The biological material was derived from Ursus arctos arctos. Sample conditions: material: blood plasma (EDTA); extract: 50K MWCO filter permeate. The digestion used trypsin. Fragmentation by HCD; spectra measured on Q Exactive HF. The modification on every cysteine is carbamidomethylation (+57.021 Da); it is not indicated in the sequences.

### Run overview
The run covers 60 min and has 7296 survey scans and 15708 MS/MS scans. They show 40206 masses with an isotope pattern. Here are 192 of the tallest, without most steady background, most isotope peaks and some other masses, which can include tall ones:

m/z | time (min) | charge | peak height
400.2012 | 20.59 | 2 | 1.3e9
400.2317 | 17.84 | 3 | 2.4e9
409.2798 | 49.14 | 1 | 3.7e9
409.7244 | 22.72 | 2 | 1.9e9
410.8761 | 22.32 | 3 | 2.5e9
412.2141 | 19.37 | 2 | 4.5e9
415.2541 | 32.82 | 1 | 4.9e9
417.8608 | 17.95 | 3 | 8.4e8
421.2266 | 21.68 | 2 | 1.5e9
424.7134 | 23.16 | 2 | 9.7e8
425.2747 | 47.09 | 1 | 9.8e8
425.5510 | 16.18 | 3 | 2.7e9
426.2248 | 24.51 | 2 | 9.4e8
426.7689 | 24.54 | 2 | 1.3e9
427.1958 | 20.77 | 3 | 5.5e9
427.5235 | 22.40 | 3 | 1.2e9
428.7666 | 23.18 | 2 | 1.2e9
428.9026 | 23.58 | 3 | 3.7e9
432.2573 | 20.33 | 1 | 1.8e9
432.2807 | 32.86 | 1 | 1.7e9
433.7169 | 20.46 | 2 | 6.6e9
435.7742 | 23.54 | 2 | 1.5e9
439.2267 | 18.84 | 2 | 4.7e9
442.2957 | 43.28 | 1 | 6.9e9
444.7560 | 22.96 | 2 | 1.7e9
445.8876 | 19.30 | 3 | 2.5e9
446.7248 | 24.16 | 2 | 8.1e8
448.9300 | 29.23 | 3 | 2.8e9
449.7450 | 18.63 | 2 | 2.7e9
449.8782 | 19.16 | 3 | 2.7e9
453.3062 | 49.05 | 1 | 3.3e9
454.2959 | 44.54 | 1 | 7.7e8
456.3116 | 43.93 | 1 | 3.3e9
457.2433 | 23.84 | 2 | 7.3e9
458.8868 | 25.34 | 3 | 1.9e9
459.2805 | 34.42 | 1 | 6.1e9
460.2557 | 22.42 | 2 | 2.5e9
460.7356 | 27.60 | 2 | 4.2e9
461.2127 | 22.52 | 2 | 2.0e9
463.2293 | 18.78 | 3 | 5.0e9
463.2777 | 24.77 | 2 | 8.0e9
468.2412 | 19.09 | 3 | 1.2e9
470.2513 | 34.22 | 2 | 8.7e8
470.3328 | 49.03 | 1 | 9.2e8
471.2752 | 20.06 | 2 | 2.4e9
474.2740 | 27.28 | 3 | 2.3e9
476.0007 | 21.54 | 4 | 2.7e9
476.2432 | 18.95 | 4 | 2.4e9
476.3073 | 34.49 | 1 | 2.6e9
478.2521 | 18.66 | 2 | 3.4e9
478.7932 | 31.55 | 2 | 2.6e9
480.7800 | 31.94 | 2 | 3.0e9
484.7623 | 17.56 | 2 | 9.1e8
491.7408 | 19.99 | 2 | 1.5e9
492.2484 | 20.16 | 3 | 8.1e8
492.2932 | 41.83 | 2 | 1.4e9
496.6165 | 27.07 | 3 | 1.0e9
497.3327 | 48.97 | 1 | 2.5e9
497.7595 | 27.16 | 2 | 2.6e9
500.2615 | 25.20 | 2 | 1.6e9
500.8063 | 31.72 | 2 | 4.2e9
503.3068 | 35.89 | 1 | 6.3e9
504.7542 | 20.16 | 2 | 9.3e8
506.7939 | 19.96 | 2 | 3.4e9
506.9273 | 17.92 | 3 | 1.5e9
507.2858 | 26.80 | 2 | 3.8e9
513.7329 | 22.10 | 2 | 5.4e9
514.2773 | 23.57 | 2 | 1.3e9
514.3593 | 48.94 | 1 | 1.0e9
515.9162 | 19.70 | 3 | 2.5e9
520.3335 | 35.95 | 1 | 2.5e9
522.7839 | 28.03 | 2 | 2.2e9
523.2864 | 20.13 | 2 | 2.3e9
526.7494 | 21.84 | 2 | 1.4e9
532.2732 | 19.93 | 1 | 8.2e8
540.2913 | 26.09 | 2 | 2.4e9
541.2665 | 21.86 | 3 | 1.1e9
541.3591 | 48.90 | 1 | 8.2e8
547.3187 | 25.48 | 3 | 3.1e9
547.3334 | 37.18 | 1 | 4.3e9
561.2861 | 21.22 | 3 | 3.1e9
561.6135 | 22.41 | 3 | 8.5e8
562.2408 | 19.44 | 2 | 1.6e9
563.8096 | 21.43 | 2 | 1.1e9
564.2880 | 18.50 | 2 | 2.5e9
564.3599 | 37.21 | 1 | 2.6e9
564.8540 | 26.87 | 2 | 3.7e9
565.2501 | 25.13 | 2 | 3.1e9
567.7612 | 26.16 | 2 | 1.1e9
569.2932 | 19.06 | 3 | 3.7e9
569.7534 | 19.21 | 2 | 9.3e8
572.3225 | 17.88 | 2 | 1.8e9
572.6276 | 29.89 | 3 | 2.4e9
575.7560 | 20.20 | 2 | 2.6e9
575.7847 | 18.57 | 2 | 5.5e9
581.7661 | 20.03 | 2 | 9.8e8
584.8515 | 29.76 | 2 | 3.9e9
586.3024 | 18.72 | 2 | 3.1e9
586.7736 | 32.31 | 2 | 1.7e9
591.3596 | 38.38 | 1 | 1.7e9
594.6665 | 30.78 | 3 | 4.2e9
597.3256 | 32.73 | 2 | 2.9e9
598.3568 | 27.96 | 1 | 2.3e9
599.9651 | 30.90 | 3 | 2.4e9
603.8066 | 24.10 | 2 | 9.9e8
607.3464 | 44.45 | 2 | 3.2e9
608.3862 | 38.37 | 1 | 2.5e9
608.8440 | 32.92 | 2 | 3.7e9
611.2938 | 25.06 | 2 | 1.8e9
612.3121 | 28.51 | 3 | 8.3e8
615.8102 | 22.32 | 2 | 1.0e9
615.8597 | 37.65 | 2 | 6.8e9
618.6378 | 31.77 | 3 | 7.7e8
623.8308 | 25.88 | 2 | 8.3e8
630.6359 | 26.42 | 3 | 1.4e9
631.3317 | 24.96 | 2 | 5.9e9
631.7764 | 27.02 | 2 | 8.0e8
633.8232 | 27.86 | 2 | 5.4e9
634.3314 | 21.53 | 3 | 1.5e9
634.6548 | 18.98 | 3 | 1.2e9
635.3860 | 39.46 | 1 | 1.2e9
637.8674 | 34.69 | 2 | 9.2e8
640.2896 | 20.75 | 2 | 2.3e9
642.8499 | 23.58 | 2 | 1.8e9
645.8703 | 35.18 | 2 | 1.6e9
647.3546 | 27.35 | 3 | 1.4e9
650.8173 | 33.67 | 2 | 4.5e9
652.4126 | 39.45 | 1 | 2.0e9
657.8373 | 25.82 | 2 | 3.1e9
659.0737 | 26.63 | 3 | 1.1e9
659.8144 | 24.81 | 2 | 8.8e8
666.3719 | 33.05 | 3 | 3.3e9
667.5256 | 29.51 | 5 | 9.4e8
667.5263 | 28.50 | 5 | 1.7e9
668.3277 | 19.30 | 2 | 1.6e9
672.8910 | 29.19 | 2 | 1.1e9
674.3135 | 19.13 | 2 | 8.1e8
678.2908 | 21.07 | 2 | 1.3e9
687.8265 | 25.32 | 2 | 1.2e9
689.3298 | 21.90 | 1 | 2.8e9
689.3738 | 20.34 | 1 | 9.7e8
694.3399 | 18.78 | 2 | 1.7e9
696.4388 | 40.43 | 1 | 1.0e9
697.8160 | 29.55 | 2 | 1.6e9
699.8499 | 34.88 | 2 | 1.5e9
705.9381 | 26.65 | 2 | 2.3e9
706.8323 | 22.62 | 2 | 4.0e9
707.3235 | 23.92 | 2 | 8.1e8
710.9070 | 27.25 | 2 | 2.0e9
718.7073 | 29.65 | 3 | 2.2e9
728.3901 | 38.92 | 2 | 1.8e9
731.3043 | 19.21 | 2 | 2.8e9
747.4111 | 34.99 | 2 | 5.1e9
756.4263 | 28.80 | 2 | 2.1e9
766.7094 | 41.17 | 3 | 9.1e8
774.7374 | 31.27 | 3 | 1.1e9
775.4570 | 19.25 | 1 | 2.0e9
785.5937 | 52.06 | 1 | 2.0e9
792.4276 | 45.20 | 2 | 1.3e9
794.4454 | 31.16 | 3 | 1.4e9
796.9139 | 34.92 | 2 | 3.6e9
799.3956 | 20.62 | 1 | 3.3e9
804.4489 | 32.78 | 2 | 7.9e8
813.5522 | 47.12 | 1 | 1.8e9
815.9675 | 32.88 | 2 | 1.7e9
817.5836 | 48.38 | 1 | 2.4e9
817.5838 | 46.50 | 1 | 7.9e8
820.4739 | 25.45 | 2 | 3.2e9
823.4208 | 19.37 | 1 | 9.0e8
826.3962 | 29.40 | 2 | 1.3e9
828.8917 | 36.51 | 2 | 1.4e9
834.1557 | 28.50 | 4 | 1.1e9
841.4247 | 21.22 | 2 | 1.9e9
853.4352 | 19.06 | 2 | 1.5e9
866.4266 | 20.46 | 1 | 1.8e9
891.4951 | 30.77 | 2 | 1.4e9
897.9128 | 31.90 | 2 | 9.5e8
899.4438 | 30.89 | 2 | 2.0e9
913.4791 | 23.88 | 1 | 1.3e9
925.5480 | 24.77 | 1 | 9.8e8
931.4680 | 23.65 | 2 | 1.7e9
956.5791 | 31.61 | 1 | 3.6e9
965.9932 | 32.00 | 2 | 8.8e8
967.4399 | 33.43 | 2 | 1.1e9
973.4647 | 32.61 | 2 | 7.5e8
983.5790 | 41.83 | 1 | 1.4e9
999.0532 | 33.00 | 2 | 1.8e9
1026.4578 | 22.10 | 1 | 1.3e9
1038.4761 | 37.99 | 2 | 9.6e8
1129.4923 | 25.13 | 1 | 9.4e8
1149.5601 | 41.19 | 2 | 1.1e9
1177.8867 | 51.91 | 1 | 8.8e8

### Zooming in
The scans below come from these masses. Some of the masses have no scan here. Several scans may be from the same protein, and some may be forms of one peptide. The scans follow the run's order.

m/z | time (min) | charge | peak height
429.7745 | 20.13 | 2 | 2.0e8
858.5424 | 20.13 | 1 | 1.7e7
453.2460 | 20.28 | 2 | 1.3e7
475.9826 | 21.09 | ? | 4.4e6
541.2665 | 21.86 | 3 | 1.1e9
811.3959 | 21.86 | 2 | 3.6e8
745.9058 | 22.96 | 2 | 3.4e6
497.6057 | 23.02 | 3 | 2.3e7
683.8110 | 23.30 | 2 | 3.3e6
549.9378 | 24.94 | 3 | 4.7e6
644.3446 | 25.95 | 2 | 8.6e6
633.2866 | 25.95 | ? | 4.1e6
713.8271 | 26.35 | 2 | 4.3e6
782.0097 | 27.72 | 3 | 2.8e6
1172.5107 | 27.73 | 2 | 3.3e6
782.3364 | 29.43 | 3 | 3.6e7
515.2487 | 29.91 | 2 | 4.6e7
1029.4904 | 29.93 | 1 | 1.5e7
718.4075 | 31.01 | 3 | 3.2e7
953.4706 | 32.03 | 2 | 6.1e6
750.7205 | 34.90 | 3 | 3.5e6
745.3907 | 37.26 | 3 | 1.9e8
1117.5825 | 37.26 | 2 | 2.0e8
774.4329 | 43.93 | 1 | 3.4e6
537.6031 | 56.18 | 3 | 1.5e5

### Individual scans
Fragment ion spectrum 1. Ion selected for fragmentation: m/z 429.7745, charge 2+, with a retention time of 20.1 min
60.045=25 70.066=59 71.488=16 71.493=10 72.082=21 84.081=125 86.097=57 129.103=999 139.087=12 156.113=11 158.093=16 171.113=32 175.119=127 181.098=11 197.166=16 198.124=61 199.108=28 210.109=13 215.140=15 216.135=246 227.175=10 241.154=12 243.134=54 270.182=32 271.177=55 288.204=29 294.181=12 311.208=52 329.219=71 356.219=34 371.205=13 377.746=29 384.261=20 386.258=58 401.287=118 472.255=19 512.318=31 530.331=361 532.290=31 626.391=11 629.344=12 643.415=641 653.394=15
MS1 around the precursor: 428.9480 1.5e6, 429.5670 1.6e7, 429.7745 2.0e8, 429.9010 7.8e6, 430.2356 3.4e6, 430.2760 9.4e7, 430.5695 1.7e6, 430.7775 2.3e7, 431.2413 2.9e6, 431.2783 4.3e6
Peptide: SKIEILR
Assignment confidence: 0.99
Competing matches: none
From: Fibrinogen alpha chain (A0A452RFM8, Ursus americanus)
Peak annotations: y1 = 175.12, y2 = 288.20, y3 = 401.29, y4 = 530.33, y5 = 643.42, y6^2 = 386.26, b2 = 216.14, b3 = 329.22, y1-NH3 = 158.09, y2-NH3 = 271.18, y3-NH3 = 384.26, y4-H2O = 512.32, y5-NH3 = 626.39, y6-NH3^2 = 377.75, b2-H2O = 198.12, b2-NH3 = 199.11, b3-H2O = 311.21, a1 = 60.05, int(IE-CO) = 215.14, int(IL) = 227.18, int(IE) = 243.13, int(IEI) = 356.22, imm(K-NH3) = 84.08, imm(L/I) = 86.10
Probably mixed in: RVDTVSPPYPR [z=3] - b3 = 371.21, b4 = 472.26, y4 = 532.29, y5 = 629.34

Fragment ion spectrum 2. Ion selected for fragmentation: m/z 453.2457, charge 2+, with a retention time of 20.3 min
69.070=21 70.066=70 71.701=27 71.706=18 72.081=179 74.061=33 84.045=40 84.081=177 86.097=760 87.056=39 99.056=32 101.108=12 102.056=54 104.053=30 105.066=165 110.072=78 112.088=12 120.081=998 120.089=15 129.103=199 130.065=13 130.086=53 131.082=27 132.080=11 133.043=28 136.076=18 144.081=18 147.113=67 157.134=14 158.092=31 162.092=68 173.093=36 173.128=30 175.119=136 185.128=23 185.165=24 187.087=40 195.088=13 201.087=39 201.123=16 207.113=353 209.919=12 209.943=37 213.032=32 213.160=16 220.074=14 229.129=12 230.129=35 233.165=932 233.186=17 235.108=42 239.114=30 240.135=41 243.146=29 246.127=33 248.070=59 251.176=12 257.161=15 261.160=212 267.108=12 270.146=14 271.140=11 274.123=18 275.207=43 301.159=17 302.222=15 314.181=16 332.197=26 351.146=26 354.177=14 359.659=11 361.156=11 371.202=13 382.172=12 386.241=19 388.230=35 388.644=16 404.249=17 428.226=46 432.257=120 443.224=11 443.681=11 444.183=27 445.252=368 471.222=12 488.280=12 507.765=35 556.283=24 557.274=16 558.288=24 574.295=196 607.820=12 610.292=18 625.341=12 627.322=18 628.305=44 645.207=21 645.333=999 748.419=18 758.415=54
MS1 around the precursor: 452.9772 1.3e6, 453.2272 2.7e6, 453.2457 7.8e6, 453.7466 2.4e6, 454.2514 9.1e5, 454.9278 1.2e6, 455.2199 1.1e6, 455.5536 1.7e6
Peptide: FIAEGGGVR
Assignment confidence: 0.99
Competing matches: none
From: Fibrinogen alpha chain (A0A452RFM8, Ursus americanus)
Peak annotations: y1 = 175.12, y4 = 388.23, y5 = 445.25, y6 = 574.30, y7 = 645.33, y8 = 758.42, b2 = 261.16, b3 = 332.20, y1-NH3 = 158.09, y2-NH3 = 257.16, y4-NH3 = 371.20, y5-NH3 = 428.23, y6-H2O = 556.28, y7-H2O = 627.32, y7-NH3 = 628.31, b6-H2O = 557.27, a2 = 233.17, int(IA-CO) = 157.13, int(AE-CO) = 173.09, int(IA) = 185.13, int(AE) = 201.09, int(GGGV) = 271.14, imm(V) = 72.08, imm(E-H2O) = 84.05, imm(L/I) = 86.10, imm(E) = 102.06, imm(R-NH3) = 112.09, imm(F) = 120.08

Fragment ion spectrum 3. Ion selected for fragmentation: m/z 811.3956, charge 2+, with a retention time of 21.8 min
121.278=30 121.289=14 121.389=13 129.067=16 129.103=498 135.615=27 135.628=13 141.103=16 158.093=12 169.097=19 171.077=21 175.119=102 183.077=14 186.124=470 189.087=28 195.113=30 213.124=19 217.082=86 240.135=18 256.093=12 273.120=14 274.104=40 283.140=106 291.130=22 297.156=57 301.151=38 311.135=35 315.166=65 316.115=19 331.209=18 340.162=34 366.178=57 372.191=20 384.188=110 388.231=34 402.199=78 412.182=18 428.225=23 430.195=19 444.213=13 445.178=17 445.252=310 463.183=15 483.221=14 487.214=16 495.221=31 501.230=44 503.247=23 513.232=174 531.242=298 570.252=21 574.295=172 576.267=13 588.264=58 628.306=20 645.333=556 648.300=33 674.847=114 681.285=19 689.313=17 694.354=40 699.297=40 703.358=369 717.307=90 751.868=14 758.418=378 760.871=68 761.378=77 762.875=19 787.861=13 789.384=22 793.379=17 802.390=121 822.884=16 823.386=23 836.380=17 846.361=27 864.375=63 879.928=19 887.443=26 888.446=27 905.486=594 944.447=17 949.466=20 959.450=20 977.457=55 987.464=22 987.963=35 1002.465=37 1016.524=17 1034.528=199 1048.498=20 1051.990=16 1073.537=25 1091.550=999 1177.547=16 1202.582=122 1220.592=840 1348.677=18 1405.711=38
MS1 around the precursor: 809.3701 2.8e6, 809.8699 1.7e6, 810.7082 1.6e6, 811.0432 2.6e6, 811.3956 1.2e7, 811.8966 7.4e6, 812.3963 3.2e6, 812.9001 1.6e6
Against scan 2, the neutral mass is about 716.30 Da heavier. Shared peaks include scan 2's y1, y4, y5, y6, y7 and y8. Shifted by that mass: that scan's b2 to 977.46 (b9 here), b3 to 1048.50 (b10 here).
Peptide: TDGKEGEFIAEGGGVR
Assignment confidence: 0.99
Competing matches: none
From: Fibrinogen alpha chain (A0A452RFM8, Ursus americanus)
Peak annotations: y1 = 175.12, y3 = 331.21, y4 = 388.23, y5 = 445.25, y6 = 574.30, y7 = 645.33, y8 = 758.42, y9 = 905.49, y10 = 1034.53, y11 = 1091.55, y12 = 1220.59, y13 = 1348.68, y13^2 = 674.85, y14 = 1405.71, y14^2 = 703.36, y15^2 = 760.87, b2 = 217.08, b3 = 274.10, b4 = 402.20, b5 = 531.24, b6 = 588.26, b7 = 717.31, b8 = 864.38, b9 = 977.46, b10 = 1048.50, b11 = 1177.55, y1-NH3 = 158.09, y5-NH3 = 428.23, y7-NH3 = 628.31, y10-H2O = 1016.52, y11-H2O = 1073.54, y12-H2O = 1202.58, y14-H2O^2 = 694.35, y15-H2O^2 = 751.87, b3-H2O = 256.09, b4-H2O = 384.19, b5-H2O = 513.23, b6-H2O = 570.25, b7-H2O = 699.30, b8-H2O = 846.36, b9-H2O = 959.45, a2 = 189.09, a5 = 503.25, a7 = 689.31, a8 = 836.38, a9 = 949.47, p-H2O^2 = 802.39, int(GK) = 186.12, int(GKE-H2O) = 297.16, int(DGK) = 301.15, int(GKE) = 315.17, int(EGE) = 316.12, int(GKEG) = 372.19, int(DGKE) = 430.20, int(KEGE) = 444.21, int(EGEF) = 463.18, y15^2 iso1 = 761.38

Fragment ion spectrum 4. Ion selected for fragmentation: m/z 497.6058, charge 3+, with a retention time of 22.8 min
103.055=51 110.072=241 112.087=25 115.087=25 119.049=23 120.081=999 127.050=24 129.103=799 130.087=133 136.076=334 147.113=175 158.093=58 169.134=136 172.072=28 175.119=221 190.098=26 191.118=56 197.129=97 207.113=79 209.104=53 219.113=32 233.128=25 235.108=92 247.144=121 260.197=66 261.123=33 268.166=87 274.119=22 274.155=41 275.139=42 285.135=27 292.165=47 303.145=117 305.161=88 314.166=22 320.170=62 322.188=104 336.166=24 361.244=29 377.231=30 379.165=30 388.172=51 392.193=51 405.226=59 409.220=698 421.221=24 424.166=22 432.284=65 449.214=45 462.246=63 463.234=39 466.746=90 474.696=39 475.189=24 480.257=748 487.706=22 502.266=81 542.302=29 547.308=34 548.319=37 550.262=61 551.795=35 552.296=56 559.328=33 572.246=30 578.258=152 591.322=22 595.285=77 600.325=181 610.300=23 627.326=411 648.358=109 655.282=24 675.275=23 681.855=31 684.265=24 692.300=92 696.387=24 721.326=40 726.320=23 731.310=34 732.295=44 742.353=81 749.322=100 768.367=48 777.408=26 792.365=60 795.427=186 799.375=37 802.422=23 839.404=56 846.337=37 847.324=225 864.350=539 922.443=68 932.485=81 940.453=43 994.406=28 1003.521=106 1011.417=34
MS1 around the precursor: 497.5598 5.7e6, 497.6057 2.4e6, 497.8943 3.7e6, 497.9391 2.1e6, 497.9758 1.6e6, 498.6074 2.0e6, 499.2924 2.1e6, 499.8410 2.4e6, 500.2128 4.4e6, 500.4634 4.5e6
Peptide: KYPVAHFTDATLK
Assignment confidence: 0.99
Competing matches: none
From: Serpin family G member 1 (SERPING1, A0A452R6N4, Ursus americanus)
Peak annotations: y1 = 147.11, y2 = 260.20, y3 = 361.24, y4 = 432.28, y5 = 547.31, y5^2 = 274.16, y6 = 648.36, y7 = 795.43, y8 = 932.49, y8^2 = 466.75, y9 = 1003.52, y9^2 = 502.27, y10^2 = 551.80, y11^2 = 600.33, y12^2 = 681.86, b2 = 292.17, b5 = 559.33, b6 = 696.39, y1-H2O = 129.10, y1-NH3 = 130.09, y7-H2O = 777.41, y11-H2O^2 = 591.32, b2-NH3 = 275.14, b5-NH3 = 542.30, int(PVA) = 268.17, int(PVAH) = 405.23, int(PVAHF) = 552.30, imm(H) = 110.07, imm(F) = 120.08, imm(Y) = 136.08
Probably mixed in: YREENGDFASFR [z=3] - y1 = 175.12, b2 = 320.17, y2 = 322.19, y3 = 409.22, b3 = 449.21, y4 = 480.26, b4 = 578.26, y5 = 627.33, b5 = 692.30, y6 = 742.35, b6 = 749.32, y7 = 799.38, b7 = 864.35, b8 = 1011.42

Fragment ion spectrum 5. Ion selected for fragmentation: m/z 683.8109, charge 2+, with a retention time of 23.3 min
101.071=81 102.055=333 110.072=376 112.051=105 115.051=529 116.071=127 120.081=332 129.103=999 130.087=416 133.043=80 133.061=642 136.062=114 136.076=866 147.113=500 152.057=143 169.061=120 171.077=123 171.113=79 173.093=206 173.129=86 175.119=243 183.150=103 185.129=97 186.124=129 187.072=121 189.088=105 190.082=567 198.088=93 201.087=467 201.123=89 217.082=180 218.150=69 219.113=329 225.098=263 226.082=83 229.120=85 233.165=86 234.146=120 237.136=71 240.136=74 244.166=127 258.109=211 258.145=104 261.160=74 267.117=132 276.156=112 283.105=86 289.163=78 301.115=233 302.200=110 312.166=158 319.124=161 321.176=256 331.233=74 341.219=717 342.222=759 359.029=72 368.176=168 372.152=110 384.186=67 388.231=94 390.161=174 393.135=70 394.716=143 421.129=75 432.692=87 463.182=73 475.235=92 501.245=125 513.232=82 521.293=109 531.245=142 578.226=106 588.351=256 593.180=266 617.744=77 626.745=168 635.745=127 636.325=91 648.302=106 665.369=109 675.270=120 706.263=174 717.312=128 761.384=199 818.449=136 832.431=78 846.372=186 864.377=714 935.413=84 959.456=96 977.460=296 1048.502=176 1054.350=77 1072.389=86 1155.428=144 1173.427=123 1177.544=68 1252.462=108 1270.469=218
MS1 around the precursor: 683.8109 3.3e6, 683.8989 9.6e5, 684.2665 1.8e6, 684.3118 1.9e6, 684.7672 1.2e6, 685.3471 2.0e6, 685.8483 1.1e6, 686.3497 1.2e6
Compared with scan 3, the neutral mass is about 255.17 Da lighter. Shared peaks include that scan's b2, b5, b7, b8, b9, b10 and b11. Moved by the same mass: scan 3's y4 to 133.06 (y2 here), y5 to 190.08 (y3 here), y6 to 319.12 (y4 here), y7 to 390.16 (y5 here).
Peptide: TDGKEGEFIAEGGG
Assignment confidence: 0.99
Competing matches: none
From: Fibrinogen alpha chain (A0A452RFM8, Ursus americanus)
Peak annotations: y2 = 133.06, y3 = 190.08, y4 = 319.12, y5 = 390.16, b2 = 217.08, b5 = 531.25, b7 = 717.31, b8 = 864.38, b8^2 = 432.69, b9 = 977.46, b10 = 1048.50, b11 = 1177.54, y2-H2O = 115.05, y4-H2O = 301.12, y5-H2O = 372.15, b4-H2O = 384.19, b5-H2O = 513.23, b8-H2O = 846.37, b9-H2O = 959.46, a2 = 189.09, int(AEG) = 258.11, int(EGEF) = 463.18, imm(E) = 102.06, imm(F) = 120.08

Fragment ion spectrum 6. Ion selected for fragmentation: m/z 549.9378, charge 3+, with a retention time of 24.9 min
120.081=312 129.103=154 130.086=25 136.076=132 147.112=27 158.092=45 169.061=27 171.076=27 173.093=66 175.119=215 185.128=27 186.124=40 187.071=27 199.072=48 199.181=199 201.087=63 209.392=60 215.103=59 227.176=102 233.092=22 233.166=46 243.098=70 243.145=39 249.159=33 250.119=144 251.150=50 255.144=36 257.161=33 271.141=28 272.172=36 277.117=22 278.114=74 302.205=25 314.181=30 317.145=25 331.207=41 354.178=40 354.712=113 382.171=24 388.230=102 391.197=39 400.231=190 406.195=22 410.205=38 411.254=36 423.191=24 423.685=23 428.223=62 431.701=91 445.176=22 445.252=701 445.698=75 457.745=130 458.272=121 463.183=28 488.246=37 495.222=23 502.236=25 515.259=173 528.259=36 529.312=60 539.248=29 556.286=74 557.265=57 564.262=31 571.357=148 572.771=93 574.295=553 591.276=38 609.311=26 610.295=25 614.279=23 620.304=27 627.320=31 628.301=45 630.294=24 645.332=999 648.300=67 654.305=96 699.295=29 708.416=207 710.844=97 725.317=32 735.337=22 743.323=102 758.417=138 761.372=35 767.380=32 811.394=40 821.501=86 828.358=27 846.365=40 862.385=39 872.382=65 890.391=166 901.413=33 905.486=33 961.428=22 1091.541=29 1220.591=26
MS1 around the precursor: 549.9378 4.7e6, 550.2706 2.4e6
Relative to scan 3, this peptide measures about 26.01 Da heavier. The peaks in common include scan 3's y4, y5, y6, y7, y8, y9, y11 and y12. Shifted by that mass: scan 3's b2 to 243.10, b6 to 614.28, b7 to 743.32, b8 to 890.39.
Peptide: [+26.0157]-TDGKEGEFIAEGGGVR
Assignment confidence: 0.85
Competing matches: none
From: Fibrinogen alpha chain (A0A452RFM8, Ursus americanus)
Peak annotations: y1 = 175.12, y3 = 331.21, y4 = 388.23, y5 = 445.25, y6 = 574.30, y7 = 645.33, y8 = 758.42, y9 = 905.49, y11 = 1091.54, y12 = 1220.59, b2 = 243.10, b6 = 614.28, b7 = 743.32, b8 = 890.39, b8^2 = 445.70, b9^2 = 502.24, y1-NH3 = 158.09, y2-NH3 = 257.16, y3-NH3 = 314.18, y5-NH3 = 428.22, y6-H2O = 556.29, y7-H2O = 627.32, y7-NH3 = 628.30, b4-H2O = 410.21, b5-H2O = 539.25, b7-H2O = 725.32, b8-H2O = 872.38, a2 = 215.10, int(EG-H2O) = 169.06, int(AE-CO) = 173.09, int(IA) = 185.13, int(GK) = 186.12, int(EG) = 187.07, int(AE) = 201.09, int(GGGV) = 271.14, int(EF) = 277.12, int(EGEF) = 463.18, imm(F) = 120.08

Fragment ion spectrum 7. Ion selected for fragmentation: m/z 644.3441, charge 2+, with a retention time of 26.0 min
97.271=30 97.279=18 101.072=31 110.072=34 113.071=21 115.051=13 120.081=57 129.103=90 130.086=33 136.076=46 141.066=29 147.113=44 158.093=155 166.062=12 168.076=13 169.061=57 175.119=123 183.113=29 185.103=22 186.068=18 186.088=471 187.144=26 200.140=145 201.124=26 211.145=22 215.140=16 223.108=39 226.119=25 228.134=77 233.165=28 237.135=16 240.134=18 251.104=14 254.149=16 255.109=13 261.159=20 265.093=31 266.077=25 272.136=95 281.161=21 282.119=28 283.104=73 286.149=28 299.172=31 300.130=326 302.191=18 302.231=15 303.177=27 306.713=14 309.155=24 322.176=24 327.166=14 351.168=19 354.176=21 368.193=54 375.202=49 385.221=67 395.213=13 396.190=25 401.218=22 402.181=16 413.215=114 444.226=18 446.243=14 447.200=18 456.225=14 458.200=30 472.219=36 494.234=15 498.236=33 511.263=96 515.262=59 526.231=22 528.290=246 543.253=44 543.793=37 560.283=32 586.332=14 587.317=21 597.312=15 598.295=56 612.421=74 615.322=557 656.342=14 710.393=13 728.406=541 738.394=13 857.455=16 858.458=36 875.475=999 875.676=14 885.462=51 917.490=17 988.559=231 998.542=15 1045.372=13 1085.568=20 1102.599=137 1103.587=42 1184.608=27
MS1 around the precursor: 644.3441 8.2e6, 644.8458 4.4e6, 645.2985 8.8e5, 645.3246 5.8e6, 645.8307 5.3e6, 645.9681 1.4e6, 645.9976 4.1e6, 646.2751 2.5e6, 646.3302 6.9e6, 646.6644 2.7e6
Peptide: NANIFISPQQR
Assignment confidence: 0.99
Competing matches: none
From: Matrix Gla protein (LOC103677780, A0A384DEN5, Ursus maritimus)
Peak annotations: y1 = 175.12, y2 = 303.18, y4 = 528.29, y5 = 615.32, y6 = 728.41, y7 = 875.48, y8 = 988.56, y9 = 1102.60, y10^2 = 587.32, b2 = 186.09, b3 = 300.13, b4 = 413.22, b5 = 560.28, b8 = 857.46, y2-NH3 = 286.15, y4-NH3 = 511.26, y5-H2O = 597.31, y5-NH3 = 598.30, y6-H2O = 710.39, y9-NH3 = 1085.57, b2-H2O = 168.08, b2-NH3 = 169.06, b3-H2O = 282.12, b3-NH3 = 283.10, b4-NH3 = 396.19, b5-NH3 = 543.25, b6-NH3 = 656.34, a2 = 158.09, a3 = 272.14, a4 = 385.22, int(IS-H2O) = 183.11, int(NI-CO) = 200.14, int(IS) = 201.12, int(PQ) = 226.12, int(NI) = 228.13, int(IF-CO) = 233.17, int(IF) = 261.16, int(ANI) = 299.17, int(PQQ) = 354.18, int(NIF) = 375.20, int(ANIF) = 446.24, imm(Q) = 101.07, imm(F) = 120.08

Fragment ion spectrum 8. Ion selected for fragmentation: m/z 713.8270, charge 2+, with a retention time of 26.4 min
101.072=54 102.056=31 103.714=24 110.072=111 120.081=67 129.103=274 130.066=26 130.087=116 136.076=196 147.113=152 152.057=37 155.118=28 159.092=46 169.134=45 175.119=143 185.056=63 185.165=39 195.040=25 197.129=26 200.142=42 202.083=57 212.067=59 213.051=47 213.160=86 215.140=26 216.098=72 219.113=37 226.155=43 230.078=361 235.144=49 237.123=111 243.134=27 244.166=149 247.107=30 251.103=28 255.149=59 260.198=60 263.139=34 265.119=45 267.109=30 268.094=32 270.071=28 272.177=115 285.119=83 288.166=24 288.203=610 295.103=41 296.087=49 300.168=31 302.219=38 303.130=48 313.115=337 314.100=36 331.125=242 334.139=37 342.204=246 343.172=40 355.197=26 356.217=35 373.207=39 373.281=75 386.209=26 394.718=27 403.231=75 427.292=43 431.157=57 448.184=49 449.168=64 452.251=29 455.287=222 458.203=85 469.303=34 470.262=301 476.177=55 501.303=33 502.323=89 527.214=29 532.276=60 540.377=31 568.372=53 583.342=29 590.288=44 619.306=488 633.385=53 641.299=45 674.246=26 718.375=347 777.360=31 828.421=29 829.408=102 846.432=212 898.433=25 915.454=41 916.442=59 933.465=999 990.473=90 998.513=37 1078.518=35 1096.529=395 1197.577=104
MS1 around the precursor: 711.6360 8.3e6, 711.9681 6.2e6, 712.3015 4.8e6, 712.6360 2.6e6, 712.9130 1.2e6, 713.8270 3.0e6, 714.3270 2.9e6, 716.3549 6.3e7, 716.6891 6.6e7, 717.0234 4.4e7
Peptide: DNTYSQVSEDLR
Assignment confidence: 0.99
Competing matches: none
From: Fibrinogen alpha chain (A0A452RFM8, Ursus americanus)
Peak annotations: y1 = 175.12, y2 = 288.20, y3 = 403.23, y4 = 532.28, y5 = 619.31, y6 = 718.38, y7 = 846.43, y8 = 933.47, y9 = 1096.53, y10 = 1197.58, b2 = 230.08, b3 = 331.13, y7-H2O = 828.42, y7-NH3 = 829.41, y8-H2O = 915.45, y8-NH3 = 916.44, y9-H2O = 1078.52, y10-H2O^2 = 590.29, b2-H2O = 212.07, b2-NH3 = 213.05, b3-H2O = 313.12, b3-NH3 = 314.10, b4-H2O = 476.18, a2 = 202.08, a3 = 303.13, int(NT) = 216.10, int(TY-CO) = 237.12, int(TY-H2O) = 247.11, int(YS) = 251.10, int(TY) = 265.12, imm(Q) = 101.07, imm(E) = 102.06, imm(Y) = 136.08

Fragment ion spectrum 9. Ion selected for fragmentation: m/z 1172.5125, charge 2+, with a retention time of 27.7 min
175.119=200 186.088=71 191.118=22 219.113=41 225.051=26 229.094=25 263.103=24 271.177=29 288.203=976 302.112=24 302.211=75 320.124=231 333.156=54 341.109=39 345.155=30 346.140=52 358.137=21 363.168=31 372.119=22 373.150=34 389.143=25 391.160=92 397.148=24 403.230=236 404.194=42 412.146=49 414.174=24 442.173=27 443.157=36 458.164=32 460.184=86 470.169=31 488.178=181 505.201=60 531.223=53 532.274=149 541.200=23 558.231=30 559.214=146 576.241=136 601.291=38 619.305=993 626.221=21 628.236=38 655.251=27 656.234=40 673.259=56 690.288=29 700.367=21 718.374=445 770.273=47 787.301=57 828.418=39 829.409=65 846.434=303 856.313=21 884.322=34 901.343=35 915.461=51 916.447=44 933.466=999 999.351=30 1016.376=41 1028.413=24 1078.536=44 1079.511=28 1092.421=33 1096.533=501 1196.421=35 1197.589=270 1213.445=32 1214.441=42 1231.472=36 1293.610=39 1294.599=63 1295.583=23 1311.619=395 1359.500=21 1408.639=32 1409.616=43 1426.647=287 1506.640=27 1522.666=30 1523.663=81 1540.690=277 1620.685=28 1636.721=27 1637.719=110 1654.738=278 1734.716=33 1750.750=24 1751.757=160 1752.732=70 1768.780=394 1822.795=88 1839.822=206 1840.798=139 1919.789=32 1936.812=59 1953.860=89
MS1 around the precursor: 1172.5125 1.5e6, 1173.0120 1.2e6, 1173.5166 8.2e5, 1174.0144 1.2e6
Compared with scan 8, this peptide measures about 917.37 Da heavier. Shared peaks include scan 8's y3, y4, y5, y6, y7, y8, y9 and y10.
Peptide: GDFANANNNDNTYSQVSEDLR
Assignment confidence: 0.99
Competing matches: none
From: Fibrinogen alpha chain (A0A452RFM8, Ursus americanus)
Peak annotations: y1 = 175.12, y2 = 288.20, y3 = 403.23, y4 = 532.27, y5 = 619.31, y6 = 718.37, y7 = 846.43, y8 = 933.47, y9 = 1096.53, y10 = 1197.59, y11 = 1311.62, y12 = 1426.65, y13 = 1540.69, y14 = 1654.74, y15 = 1768.78, y16 = 1839.82, y17 = 1953.86, b3 = 320.12, b4 = 391.16, b5 = 505.20, b6 = 576.24, b7 = 690.29, y2-NH3 = 271.18, y5-H2O = 601.29, y6-H2O = 700.37, y7-H2O = 828.42, y7-NH3 = 829.41, y8-H2O = 915.46, y8-NH3 = 916.45, y9-NH3 = 1079.51, y11-H2O = 1293.61, y11-NH3 = 1294.60, y12-H2O = 1408.64, y12-NH3 = 1409.62, y13-H2O = 1522.67, y13-NH3 = 1523.66, y14-H2O = 1636.72, y14-NH3 = 1637.72, y15-H2O = 1750.75, y15-NH3 = 1751.76, y16-NH3 = 1822.80, y17-NH3 = 1936.81, b3-H2O = 302.11, b4-H2O = 373.15, b5-NH3 = 488.18, b6-H2O = 558.23, b6-NH3 = 559.21, b7-NH3 = 673.26, b8-NH3 = 787.30, b9-NH3 = 901.34, b10-NH3 = 1016.38, b12-NH3 = 1231.47, a4 = 363.17, int(AN) = 186.09, int(FA-CO) = 191.12, int(FA) = 219.11, int(NN) = 229.09, int(DF) = 263.10, int(FAN) = 333.16, int(FANA) = 404.19, int(NANN) = 414.17, int(NNND) = 458.16

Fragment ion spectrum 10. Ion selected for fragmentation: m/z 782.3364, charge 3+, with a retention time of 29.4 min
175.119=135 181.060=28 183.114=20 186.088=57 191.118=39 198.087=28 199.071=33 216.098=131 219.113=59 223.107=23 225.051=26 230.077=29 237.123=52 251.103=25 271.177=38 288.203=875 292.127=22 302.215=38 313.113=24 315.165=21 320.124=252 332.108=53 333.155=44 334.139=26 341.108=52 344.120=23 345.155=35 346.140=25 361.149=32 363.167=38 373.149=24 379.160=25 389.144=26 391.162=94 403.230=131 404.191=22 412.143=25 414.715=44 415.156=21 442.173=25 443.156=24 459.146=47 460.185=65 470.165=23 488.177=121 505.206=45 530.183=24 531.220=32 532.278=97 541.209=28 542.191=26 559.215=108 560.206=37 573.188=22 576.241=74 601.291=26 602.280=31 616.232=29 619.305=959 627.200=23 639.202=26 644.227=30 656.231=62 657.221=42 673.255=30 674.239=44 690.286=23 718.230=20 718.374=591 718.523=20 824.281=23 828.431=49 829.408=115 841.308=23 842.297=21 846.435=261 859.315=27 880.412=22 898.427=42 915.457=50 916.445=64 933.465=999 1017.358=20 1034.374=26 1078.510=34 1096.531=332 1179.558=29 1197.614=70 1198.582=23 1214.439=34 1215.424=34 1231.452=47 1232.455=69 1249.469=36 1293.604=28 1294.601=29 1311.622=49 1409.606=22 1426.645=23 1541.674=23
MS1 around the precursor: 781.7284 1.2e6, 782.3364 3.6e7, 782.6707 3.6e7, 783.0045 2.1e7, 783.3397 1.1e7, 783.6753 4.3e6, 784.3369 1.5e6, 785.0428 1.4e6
Relative to scan 9, this peptide measures about 0.98 Da heavier. The peaks in common include that scan's y4, y5, y6, y7, y8, y9, y11 and y12. Shifted by that mass: that scan's y13 to 1541.67.
Peptide: GDFANANNN[+0.9840]DNTYSQVSEDLR
Assignment confidence: 0.60
Competing matches: GDFANANN[+0.9840]NDNTYSQVSEDLR (0.25); GDFANAN[+0.9840]NNDNTYSQVSEDLR (0.10)
Positional isomers that this scan does not fully resolve.
From: Fibrinogen alpha chain (A0A452RFM8, Ursus americanus)
Peak annotations, assuming the first: y1 = 175.12, y2 = 288.20, y3 = 403.23, y4 = 532.28, y5 = 619.31, y6 = 718.37, y7 = 846.44, y8 = 933.47, y9 = 1096.53, y11 = 1311.62, y12 = 1426.65, y13 = 1541.67, b3 = 320.12, b4 = 391.16, b5 = 505.21, b6 = 576.24, b7 = 690.29, b10 = 1034.37, b12 = 1249.47, y2-NH3 = 271.18, y5-H2O = 601.29, y5-NH3 = 602.28, y7-NH3 = 829.41, y7-H2O^2 = 414.72, y8-H2O = 915.46, y8-NH3 = 916.45, y9-H2O = 1078.51, y10-H2O = 1179.56, y11-H2O = 1293.60, y11-NH3 = 1294.60, b4-H2O = 373.15, b5-NH3 = 488.18, b6-NH3 = 559.22, b7-NH3 = 673.26, b10-NH3 = 1017.36, b12-H2O = 1231.45, b12-NH3 = 1232.46, a3 = 292.13, a4 = 363.17, int(AN) = 186.09, int(FA-CO) = 191.12, int(NT-H2O) = 198.09, int(NT) = 216.10, int(FA) = 219.11, int(YS-CO) = 223.11, int(NN[+0.9840]) = 230.08, int(YS) = 251.10, int(SQV) = 315.17, int(SED) = 332.11, int(FAN) = 333.16, int(DFA) = 334.14, int(NNN[+0.9840]) = 344.12, int(NTY-H2O) = 361.15, int(NTY) = 379.16, int(FANA) = 404.19, int(ANNN[+0.9840]) = 415.16, int(NNN[+0.9840]D) = 459.15

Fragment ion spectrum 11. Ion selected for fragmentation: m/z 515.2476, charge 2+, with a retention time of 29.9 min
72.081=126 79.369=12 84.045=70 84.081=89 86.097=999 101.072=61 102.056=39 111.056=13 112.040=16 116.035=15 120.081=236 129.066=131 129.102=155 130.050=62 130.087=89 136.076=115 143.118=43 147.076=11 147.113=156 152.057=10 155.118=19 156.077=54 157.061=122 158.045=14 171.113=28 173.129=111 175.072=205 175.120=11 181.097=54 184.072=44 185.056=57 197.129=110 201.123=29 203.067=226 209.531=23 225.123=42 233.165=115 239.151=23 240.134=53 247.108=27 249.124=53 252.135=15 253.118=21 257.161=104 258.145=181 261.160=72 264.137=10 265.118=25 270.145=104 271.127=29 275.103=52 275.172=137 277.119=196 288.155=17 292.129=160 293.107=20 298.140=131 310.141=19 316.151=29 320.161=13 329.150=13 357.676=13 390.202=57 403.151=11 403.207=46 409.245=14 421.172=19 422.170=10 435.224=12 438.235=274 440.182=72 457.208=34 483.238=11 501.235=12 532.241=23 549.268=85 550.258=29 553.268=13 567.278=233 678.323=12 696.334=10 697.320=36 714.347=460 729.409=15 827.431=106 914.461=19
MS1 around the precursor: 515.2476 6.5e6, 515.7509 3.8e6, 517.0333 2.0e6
Peptide: N[+0.9840]SLFEYQK
Assignment confidence: 0.99
Competing matches: none
From: Fibrinogen alpha chain (A0A452RFM8, Ursus americanus)
Peak annotations: y1 = 147.11, y2 = 275.17, y3 = 438.24, y4 = 567.28, y5 = 714.35, y5^2 = 357.68, y6 = 827.43, y7 = 914.46, b2 = 203.07, b3 = 316.15, y1-H2O = 129.10, y1-NH3 = 130.09, y2-H2O = 257.16, y2-NH3 = 258.15, y4-H2O = 549.27, y5-H2O = 696.33, y5-NH3 = 697.32, b2-H2O = 185.06, b3-H2O = 298.14, a2 = 175.07, a3 = 288.16, int(SL-CO) = 173.13, int(SL) = 201.12, int(LF-CO) = 233.17, int(FE-CO) = 249.12, int(LF) = 261.16, int(YQ-CO) = 264.14, int(FE) = 277.12, int(YQ) = 292.13, int(LFE) = 390.20, int(EYQ) = 421.17, int(FEY-H2O) = 422.17, int(FEY) = 440.18, int(LFEY) = 553.27, imm(E-H2O) = 84.05, imm(K-NH3) = 84.08, imm(L/I) = 86.10, imm(Q) = 101.07, imm(E) = 102.06, imm(F) = 120.08, imm(Y) = 136.08

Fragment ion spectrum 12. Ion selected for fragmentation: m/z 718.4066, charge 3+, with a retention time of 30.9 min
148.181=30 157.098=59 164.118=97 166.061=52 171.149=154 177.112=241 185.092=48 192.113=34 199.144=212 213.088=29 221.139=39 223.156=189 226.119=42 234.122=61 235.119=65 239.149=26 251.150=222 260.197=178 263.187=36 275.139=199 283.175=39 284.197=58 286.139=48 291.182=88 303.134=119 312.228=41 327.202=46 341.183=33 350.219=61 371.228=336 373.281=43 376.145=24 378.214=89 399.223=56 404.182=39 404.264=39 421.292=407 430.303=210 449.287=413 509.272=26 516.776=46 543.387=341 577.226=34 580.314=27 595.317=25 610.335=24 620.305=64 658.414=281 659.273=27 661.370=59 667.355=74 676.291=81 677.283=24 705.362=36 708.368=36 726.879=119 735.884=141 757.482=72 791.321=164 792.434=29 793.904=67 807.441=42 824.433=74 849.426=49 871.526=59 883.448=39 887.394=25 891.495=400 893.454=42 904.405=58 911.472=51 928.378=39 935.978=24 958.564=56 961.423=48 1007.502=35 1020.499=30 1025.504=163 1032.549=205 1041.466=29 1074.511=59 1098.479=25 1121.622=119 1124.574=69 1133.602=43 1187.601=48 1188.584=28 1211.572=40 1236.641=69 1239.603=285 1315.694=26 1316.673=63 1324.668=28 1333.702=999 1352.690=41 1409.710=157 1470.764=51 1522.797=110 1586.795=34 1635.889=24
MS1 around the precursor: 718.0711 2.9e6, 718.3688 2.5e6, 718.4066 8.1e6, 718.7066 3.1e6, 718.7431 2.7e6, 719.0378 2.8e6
Peptide: unknown

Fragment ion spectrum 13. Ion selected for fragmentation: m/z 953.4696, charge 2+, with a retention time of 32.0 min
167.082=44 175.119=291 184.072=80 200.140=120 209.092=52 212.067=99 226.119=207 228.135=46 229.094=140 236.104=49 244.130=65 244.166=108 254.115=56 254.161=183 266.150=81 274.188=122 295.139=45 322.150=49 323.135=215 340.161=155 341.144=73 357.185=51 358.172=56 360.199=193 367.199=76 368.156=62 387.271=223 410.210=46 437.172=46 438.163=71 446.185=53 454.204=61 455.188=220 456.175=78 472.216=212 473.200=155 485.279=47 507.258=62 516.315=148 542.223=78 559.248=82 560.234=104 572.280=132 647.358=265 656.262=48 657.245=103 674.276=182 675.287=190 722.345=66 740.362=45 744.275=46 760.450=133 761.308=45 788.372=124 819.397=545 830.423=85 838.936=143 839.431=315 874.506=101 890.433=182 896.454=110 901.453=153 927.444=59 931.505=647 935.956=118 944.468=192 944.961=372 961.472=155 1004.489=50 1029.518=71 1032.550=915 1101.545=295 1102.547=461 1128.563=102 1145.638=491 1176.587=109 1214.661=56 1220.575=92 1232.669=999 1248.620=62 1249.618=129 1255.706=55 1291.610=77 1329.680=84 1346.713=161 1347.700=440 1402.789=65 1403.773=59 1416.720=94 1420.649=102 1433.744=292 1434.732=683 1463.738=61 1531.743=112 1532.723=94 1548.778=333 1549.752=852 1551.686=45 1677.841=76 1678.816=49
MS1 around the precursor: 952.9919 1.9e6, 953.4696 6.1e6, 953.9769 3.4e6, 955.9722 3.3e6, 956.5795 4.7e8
Peptide: NNKDSN[+0.9840]SLTGNIMEIVR
Assignment confidence: 0.75
Competing matches: none
From: Fibrinogen alpha chain (A0A452RFM8, Ursus americanus), if the peptide is right
Peak annotations: y1 = 175.12, y2 = 274.19, y3 = 387.27, y4 = 516.32, y5 = 647.36, y8 = 931.51, y9 = 1032.55, y10 = 1145.64, y11 = 1232.67, y12 = 1347.70, y13 = 1434.73, y14 = 1549.75, y15 = 1677.84, y15^2 = 839.43, y16^2 = 896.45, b2 = 229.09, b3 = 357.19, b4 = 472.22, b5 = 559.25, b6 = 674.28, b7 = 761.31, y11-H2O = 1214.66, y12-H2O = 1329.68, y13-H2O = 1416.72, y14-H2O = 1531.74, y14-NH3 = 1532.72, y15-H2O^2 = 830.42, b2-NH3 = 212.07, b3-NH3 = 340.16, b4-H2O = 454.20, b4-NH3 = 455.19, b5-NH3 = 542.22, b6-H2O = 656.26, b6-NH3 = 657.25, b7-NH3 = 744.28, p-H2O^2 = 944.47, p-NH3^2 = 944.96, int(NI-CO) = 200.14, int(NI) = 228.14, int(KD) = 244.13, int(NKD) = 358.17

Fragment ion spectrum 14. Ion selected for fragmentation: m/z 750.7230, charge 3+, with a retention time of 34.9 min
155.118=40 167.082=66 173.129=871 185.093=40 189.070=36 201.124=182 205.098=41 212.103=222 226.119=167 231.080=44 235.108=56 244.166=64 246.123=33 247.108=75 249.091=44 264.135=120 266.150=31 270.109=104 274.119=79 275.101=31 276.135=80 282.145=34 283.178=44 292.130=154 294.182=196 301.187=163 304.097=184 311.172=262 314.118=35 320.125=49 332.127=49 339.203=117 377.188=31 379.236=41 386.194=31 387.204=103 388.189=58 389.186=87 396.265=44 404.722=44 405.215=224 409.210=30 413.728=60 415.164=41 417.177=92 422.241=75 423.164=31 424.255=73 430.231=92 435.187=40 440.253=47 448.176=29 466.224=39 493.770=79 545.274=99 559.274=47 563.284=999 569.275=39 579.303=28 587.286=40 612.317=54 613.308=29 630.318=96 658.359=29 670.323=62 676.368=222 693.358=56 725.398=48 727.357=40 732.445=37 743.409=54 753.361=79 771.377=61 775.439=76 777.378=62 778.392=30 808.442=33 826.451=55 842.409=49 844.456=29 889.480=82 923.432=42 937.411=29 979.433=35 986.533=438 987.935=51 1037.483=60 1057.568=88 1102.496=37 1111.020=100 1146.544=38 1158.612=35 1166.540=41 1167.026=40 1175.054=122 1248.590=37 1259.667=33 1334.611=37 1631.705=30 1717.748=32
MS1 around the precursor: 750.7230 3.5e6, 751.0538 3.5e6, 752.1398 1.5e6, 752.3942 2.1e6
Peptide: QYLPQLTM[+15.9949]TTAPNVLPGDFK
Assignment confidence: 0.99
Competing matches: none
From: Fibrinogen alpha chain (A0A452RFM8, Ursus americanus)
Peak annotations: y2 = 294.18, y3 = 409.21, y5 = 563.28, y5^2 = 282.15, y6 = 676.37, y7 = 775.44, y8 = 889.48, y9 = 986.53, y9^2 = 493.77, y10 = 1057.57, y11 = 1158.61, y12 = 1259.67, b2 = 292.13, b3 = 405.22, b6 = 743.41, b7 = 844.46, y5-H2O = 545.27, y6-H2O = 658.36, b2-H2O = 274.12, b2-NH3 = 275.10, b3-H2O = 387.20, b3-NH3 = 388.19, b5-H2O = 612.32, b6-H2O = 725.40, b7-H2O = 826.45, a2 = 264.14, int(PN) = 212.10, int(PQ) = 226.12, int(TM[+15.9949]-H2O) = 231.08, int(TM[+15.9949]) = 249.09, int(PGD) = 270.11, int(PNV) = 311.17, int(GDF) = 320.13, int(LPQ) = 339.20, int(PGDF) = 417.18, int(PNVL) = 424.26, int(PQLT) = 440.25, int(PQLTM[+15.9949]) = 587.29

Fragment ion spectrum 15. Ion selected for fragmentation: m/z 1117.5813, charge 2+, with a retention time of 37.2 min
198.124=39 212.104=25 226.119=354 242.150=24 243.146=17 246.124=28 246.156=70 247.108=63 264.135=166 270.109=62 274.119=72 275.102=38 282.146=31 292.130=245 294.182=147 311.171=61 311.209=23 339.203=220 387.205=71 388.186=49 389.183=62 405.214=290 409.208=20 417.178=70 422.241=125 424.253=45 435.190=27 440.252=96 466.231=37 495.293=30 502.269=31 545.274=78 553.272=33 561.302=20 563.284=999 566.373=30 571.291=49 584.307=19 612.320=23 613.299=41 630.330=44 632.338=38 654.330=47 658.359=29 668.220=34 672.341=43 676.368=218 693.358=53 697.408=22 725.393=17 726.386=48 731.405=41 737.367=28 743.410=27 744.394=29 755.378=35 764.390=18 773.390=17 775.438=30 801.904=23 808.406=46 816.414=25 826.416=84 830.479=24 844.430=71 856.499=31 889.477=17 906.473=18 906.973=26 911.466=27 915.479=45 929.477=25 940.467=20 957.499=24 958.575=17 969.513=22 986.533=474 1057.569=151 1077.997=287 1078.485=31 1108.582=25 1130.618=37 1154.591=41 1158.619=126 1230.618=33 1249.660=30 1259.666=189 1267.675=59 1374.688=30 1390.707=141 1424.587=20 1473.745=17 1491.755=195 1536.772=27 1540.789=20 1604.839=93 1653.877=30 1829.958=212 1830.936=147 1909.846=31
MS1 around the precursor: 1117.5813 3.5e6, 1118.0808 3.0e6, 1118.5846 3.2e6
Relative to scan 14, this peptide measures about 16.00 Da lighter. The peaks in common include scan 14's y5, y6, y7, y8, y9, y10, y11 and y12.
Peptide: QYLPQLTMTTAPNVLPGDFK
Assignment confidence: 0.99
Competing matches: none
From: Fibrinogen alpha chain (A0A452RFM8, Ursus americanus)
Peak annotations: y2 = 294.18, y3 = 409.21, y4 = 466.23, y5 = 563.28, y6 = 676.37, y7 = 775.44, y8 = 889.48, y9 = 986.53, y10 = 1057.57, y11 = 1158.62, y12 = 1259.67, y13 = 1390.71, y14 = 1491.76, y15 = 1604.84, y17 = 1829.96, y17^2 = 915.48, b2 = 292.13, b3 = 405.21, b4 = 502.27, b5 = 630.33, b6 = 743.41, y5-H2O = 545.27, y6-H2O = 658.36, y9-NH3 = 969.51, y14-H2O = 1473.75, y17-H2O^2 = 906.47, y17-NH3^2 = 906.97, b2-H2O = 274.12, b2-NH3 = 275.10, b3-H2O = 387.21, b3-NH3 = 388.19, b5-H2O = 612.32, b5-NH3 = 613.30, b6-H2O = 725.39, b6-NH3 = 726.39, b11-H2O = 1230.62, b14-H2O = 1540.79, b15-H2O = 1653.88, a2 = 264.14, p-H2O^2 = 1108.58, int(PQ-CO) = 198.12, int(PN) = 212.10, int(PQ) = 226.12, int(QL) = 242.15, int(PGD) = 270.11, int(PNV) = 311.17, int(LPQ) = 339.20, int(PGDF) = 417.18, int(TMTT) = 435.19, int(PQLT) = 440.25, int(PQLTM) = 571.29, int(PQLTMT) = 672.34

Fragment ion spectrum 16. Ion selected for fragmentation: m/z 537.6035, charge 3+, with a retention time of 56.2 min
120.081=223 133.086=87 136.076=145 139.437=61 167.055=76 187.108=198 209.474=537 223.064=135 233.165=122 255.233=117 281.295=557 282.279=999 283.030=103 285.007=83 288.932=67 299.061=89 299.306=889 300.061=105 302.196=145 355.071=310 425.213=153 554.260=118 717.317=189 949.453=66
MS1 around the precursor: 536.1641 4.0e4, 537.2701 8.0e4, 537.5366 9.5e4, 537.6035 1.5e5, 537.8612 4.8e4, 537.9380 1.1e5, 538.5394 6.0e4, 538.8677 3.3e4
Peptide: unassigned

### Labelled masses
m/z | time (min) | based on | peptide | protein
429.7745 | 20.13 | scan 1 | SKIEILR | Fibrinogen alpha chain (A0A452RFM8)
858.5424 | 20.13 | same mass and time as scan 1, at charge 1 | SKIEILR | Fibrinogen alpha chain (A0A452RFM8)
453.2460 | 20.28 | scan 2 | FIAEGGGVR | Fibrinogen alpha chain (A0A452RFM8)
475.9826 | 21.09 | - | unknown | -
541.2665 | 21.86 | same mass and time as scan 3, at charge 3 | TDGKEGEFIAEGGGVR | Fibrinogen alpha chain (A0A452RFM8)
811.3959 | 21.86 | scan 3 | TDGKEGEFIAEGGGVR | Fibrinogen alpha chain (A0A452RFM8)
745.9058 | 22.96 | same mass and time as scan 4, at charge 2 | KYPVAHFTDATLK | SERPING1
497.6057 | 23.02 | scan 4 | KYPVAHFTDATLK | SERPING1
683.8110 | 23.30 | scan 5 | TDGKEGEFIAEGGG | Fibrinogen alpha chain (A0A452RFM8)
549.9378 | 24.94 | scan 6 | [+26.0157]-TDGKEGEFIAEGGGVR | Fibrinogen alpha chain (A0A452RFM8)
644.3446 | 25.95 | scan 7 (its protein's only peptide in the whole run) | NANIFISPQQR | Matrix Gla protein (A0A384DEN5) (rests on one peptide)
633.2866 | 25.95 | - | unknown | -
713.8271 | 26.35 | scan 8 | DNTYSQVSEDLR | Fibrinogen alpha chain (A0A452RFM8)
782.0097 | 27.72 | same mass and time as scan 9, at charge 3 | GDFANANNNDNTYSQVSEDLR | Fibrinogen alpha chain (A0A452RFM8)
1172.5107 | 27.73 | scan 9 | GDFANANNNDNTYSQVSEDLR | Fibrinogen alpha chain (A0A452RFM8)
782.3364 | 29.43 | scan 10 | GDFANANNN[+0.9840]DNTYSQVSEDLR (site uncertain) | Fibrinogen alpha chain (A0A452RFM8)
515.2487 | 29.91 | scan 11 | N[+0.9840]SLFEYQK | Fibrinogen alpha chain (A0A452RFM8)
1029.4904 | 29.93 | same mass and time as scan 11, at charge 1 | N[+0.9840]SLFEYQK | Fibrinogen alpha chain (A0A452RFM8)
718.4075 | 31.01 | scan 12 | unknown | -
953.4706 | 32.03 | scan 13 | NNKDSN[+0.9840]SLTGNIMEIVR (uncertain) | Fibrinogen alpha chain (A0A452RFM8), if the peptide is right
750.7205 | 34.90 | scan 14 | QYLPQLTM[+15.9949]TTAPNVLPGDFK | Fibrinogen alpha chain (A0A452RFM8)
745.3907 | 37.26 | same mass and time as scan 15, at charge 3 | QYLPQLTMTTAPNVLPGDFK | Fibrinogen alpha chain (A0A452RFM8)
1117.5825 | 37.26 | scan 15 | QYLPQLTMTTAPNVLPGDFK | Fibrinogen alpha chain (A0A452RFM8)
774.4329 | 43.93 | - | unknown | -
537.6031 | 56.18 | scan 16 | unknown | -

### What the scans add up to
- Scans 1, 2, 3, 5, 6, 8, 9, 10, 11, 14 and 15: 8 peptides of Fibrinogen alpha chain (A0A452RFM8, Ursus americanus). These scans cover residues 20-35, 90-97, 115-142 and 219-238 of its 1064 residues. Scan 13 may belong here too.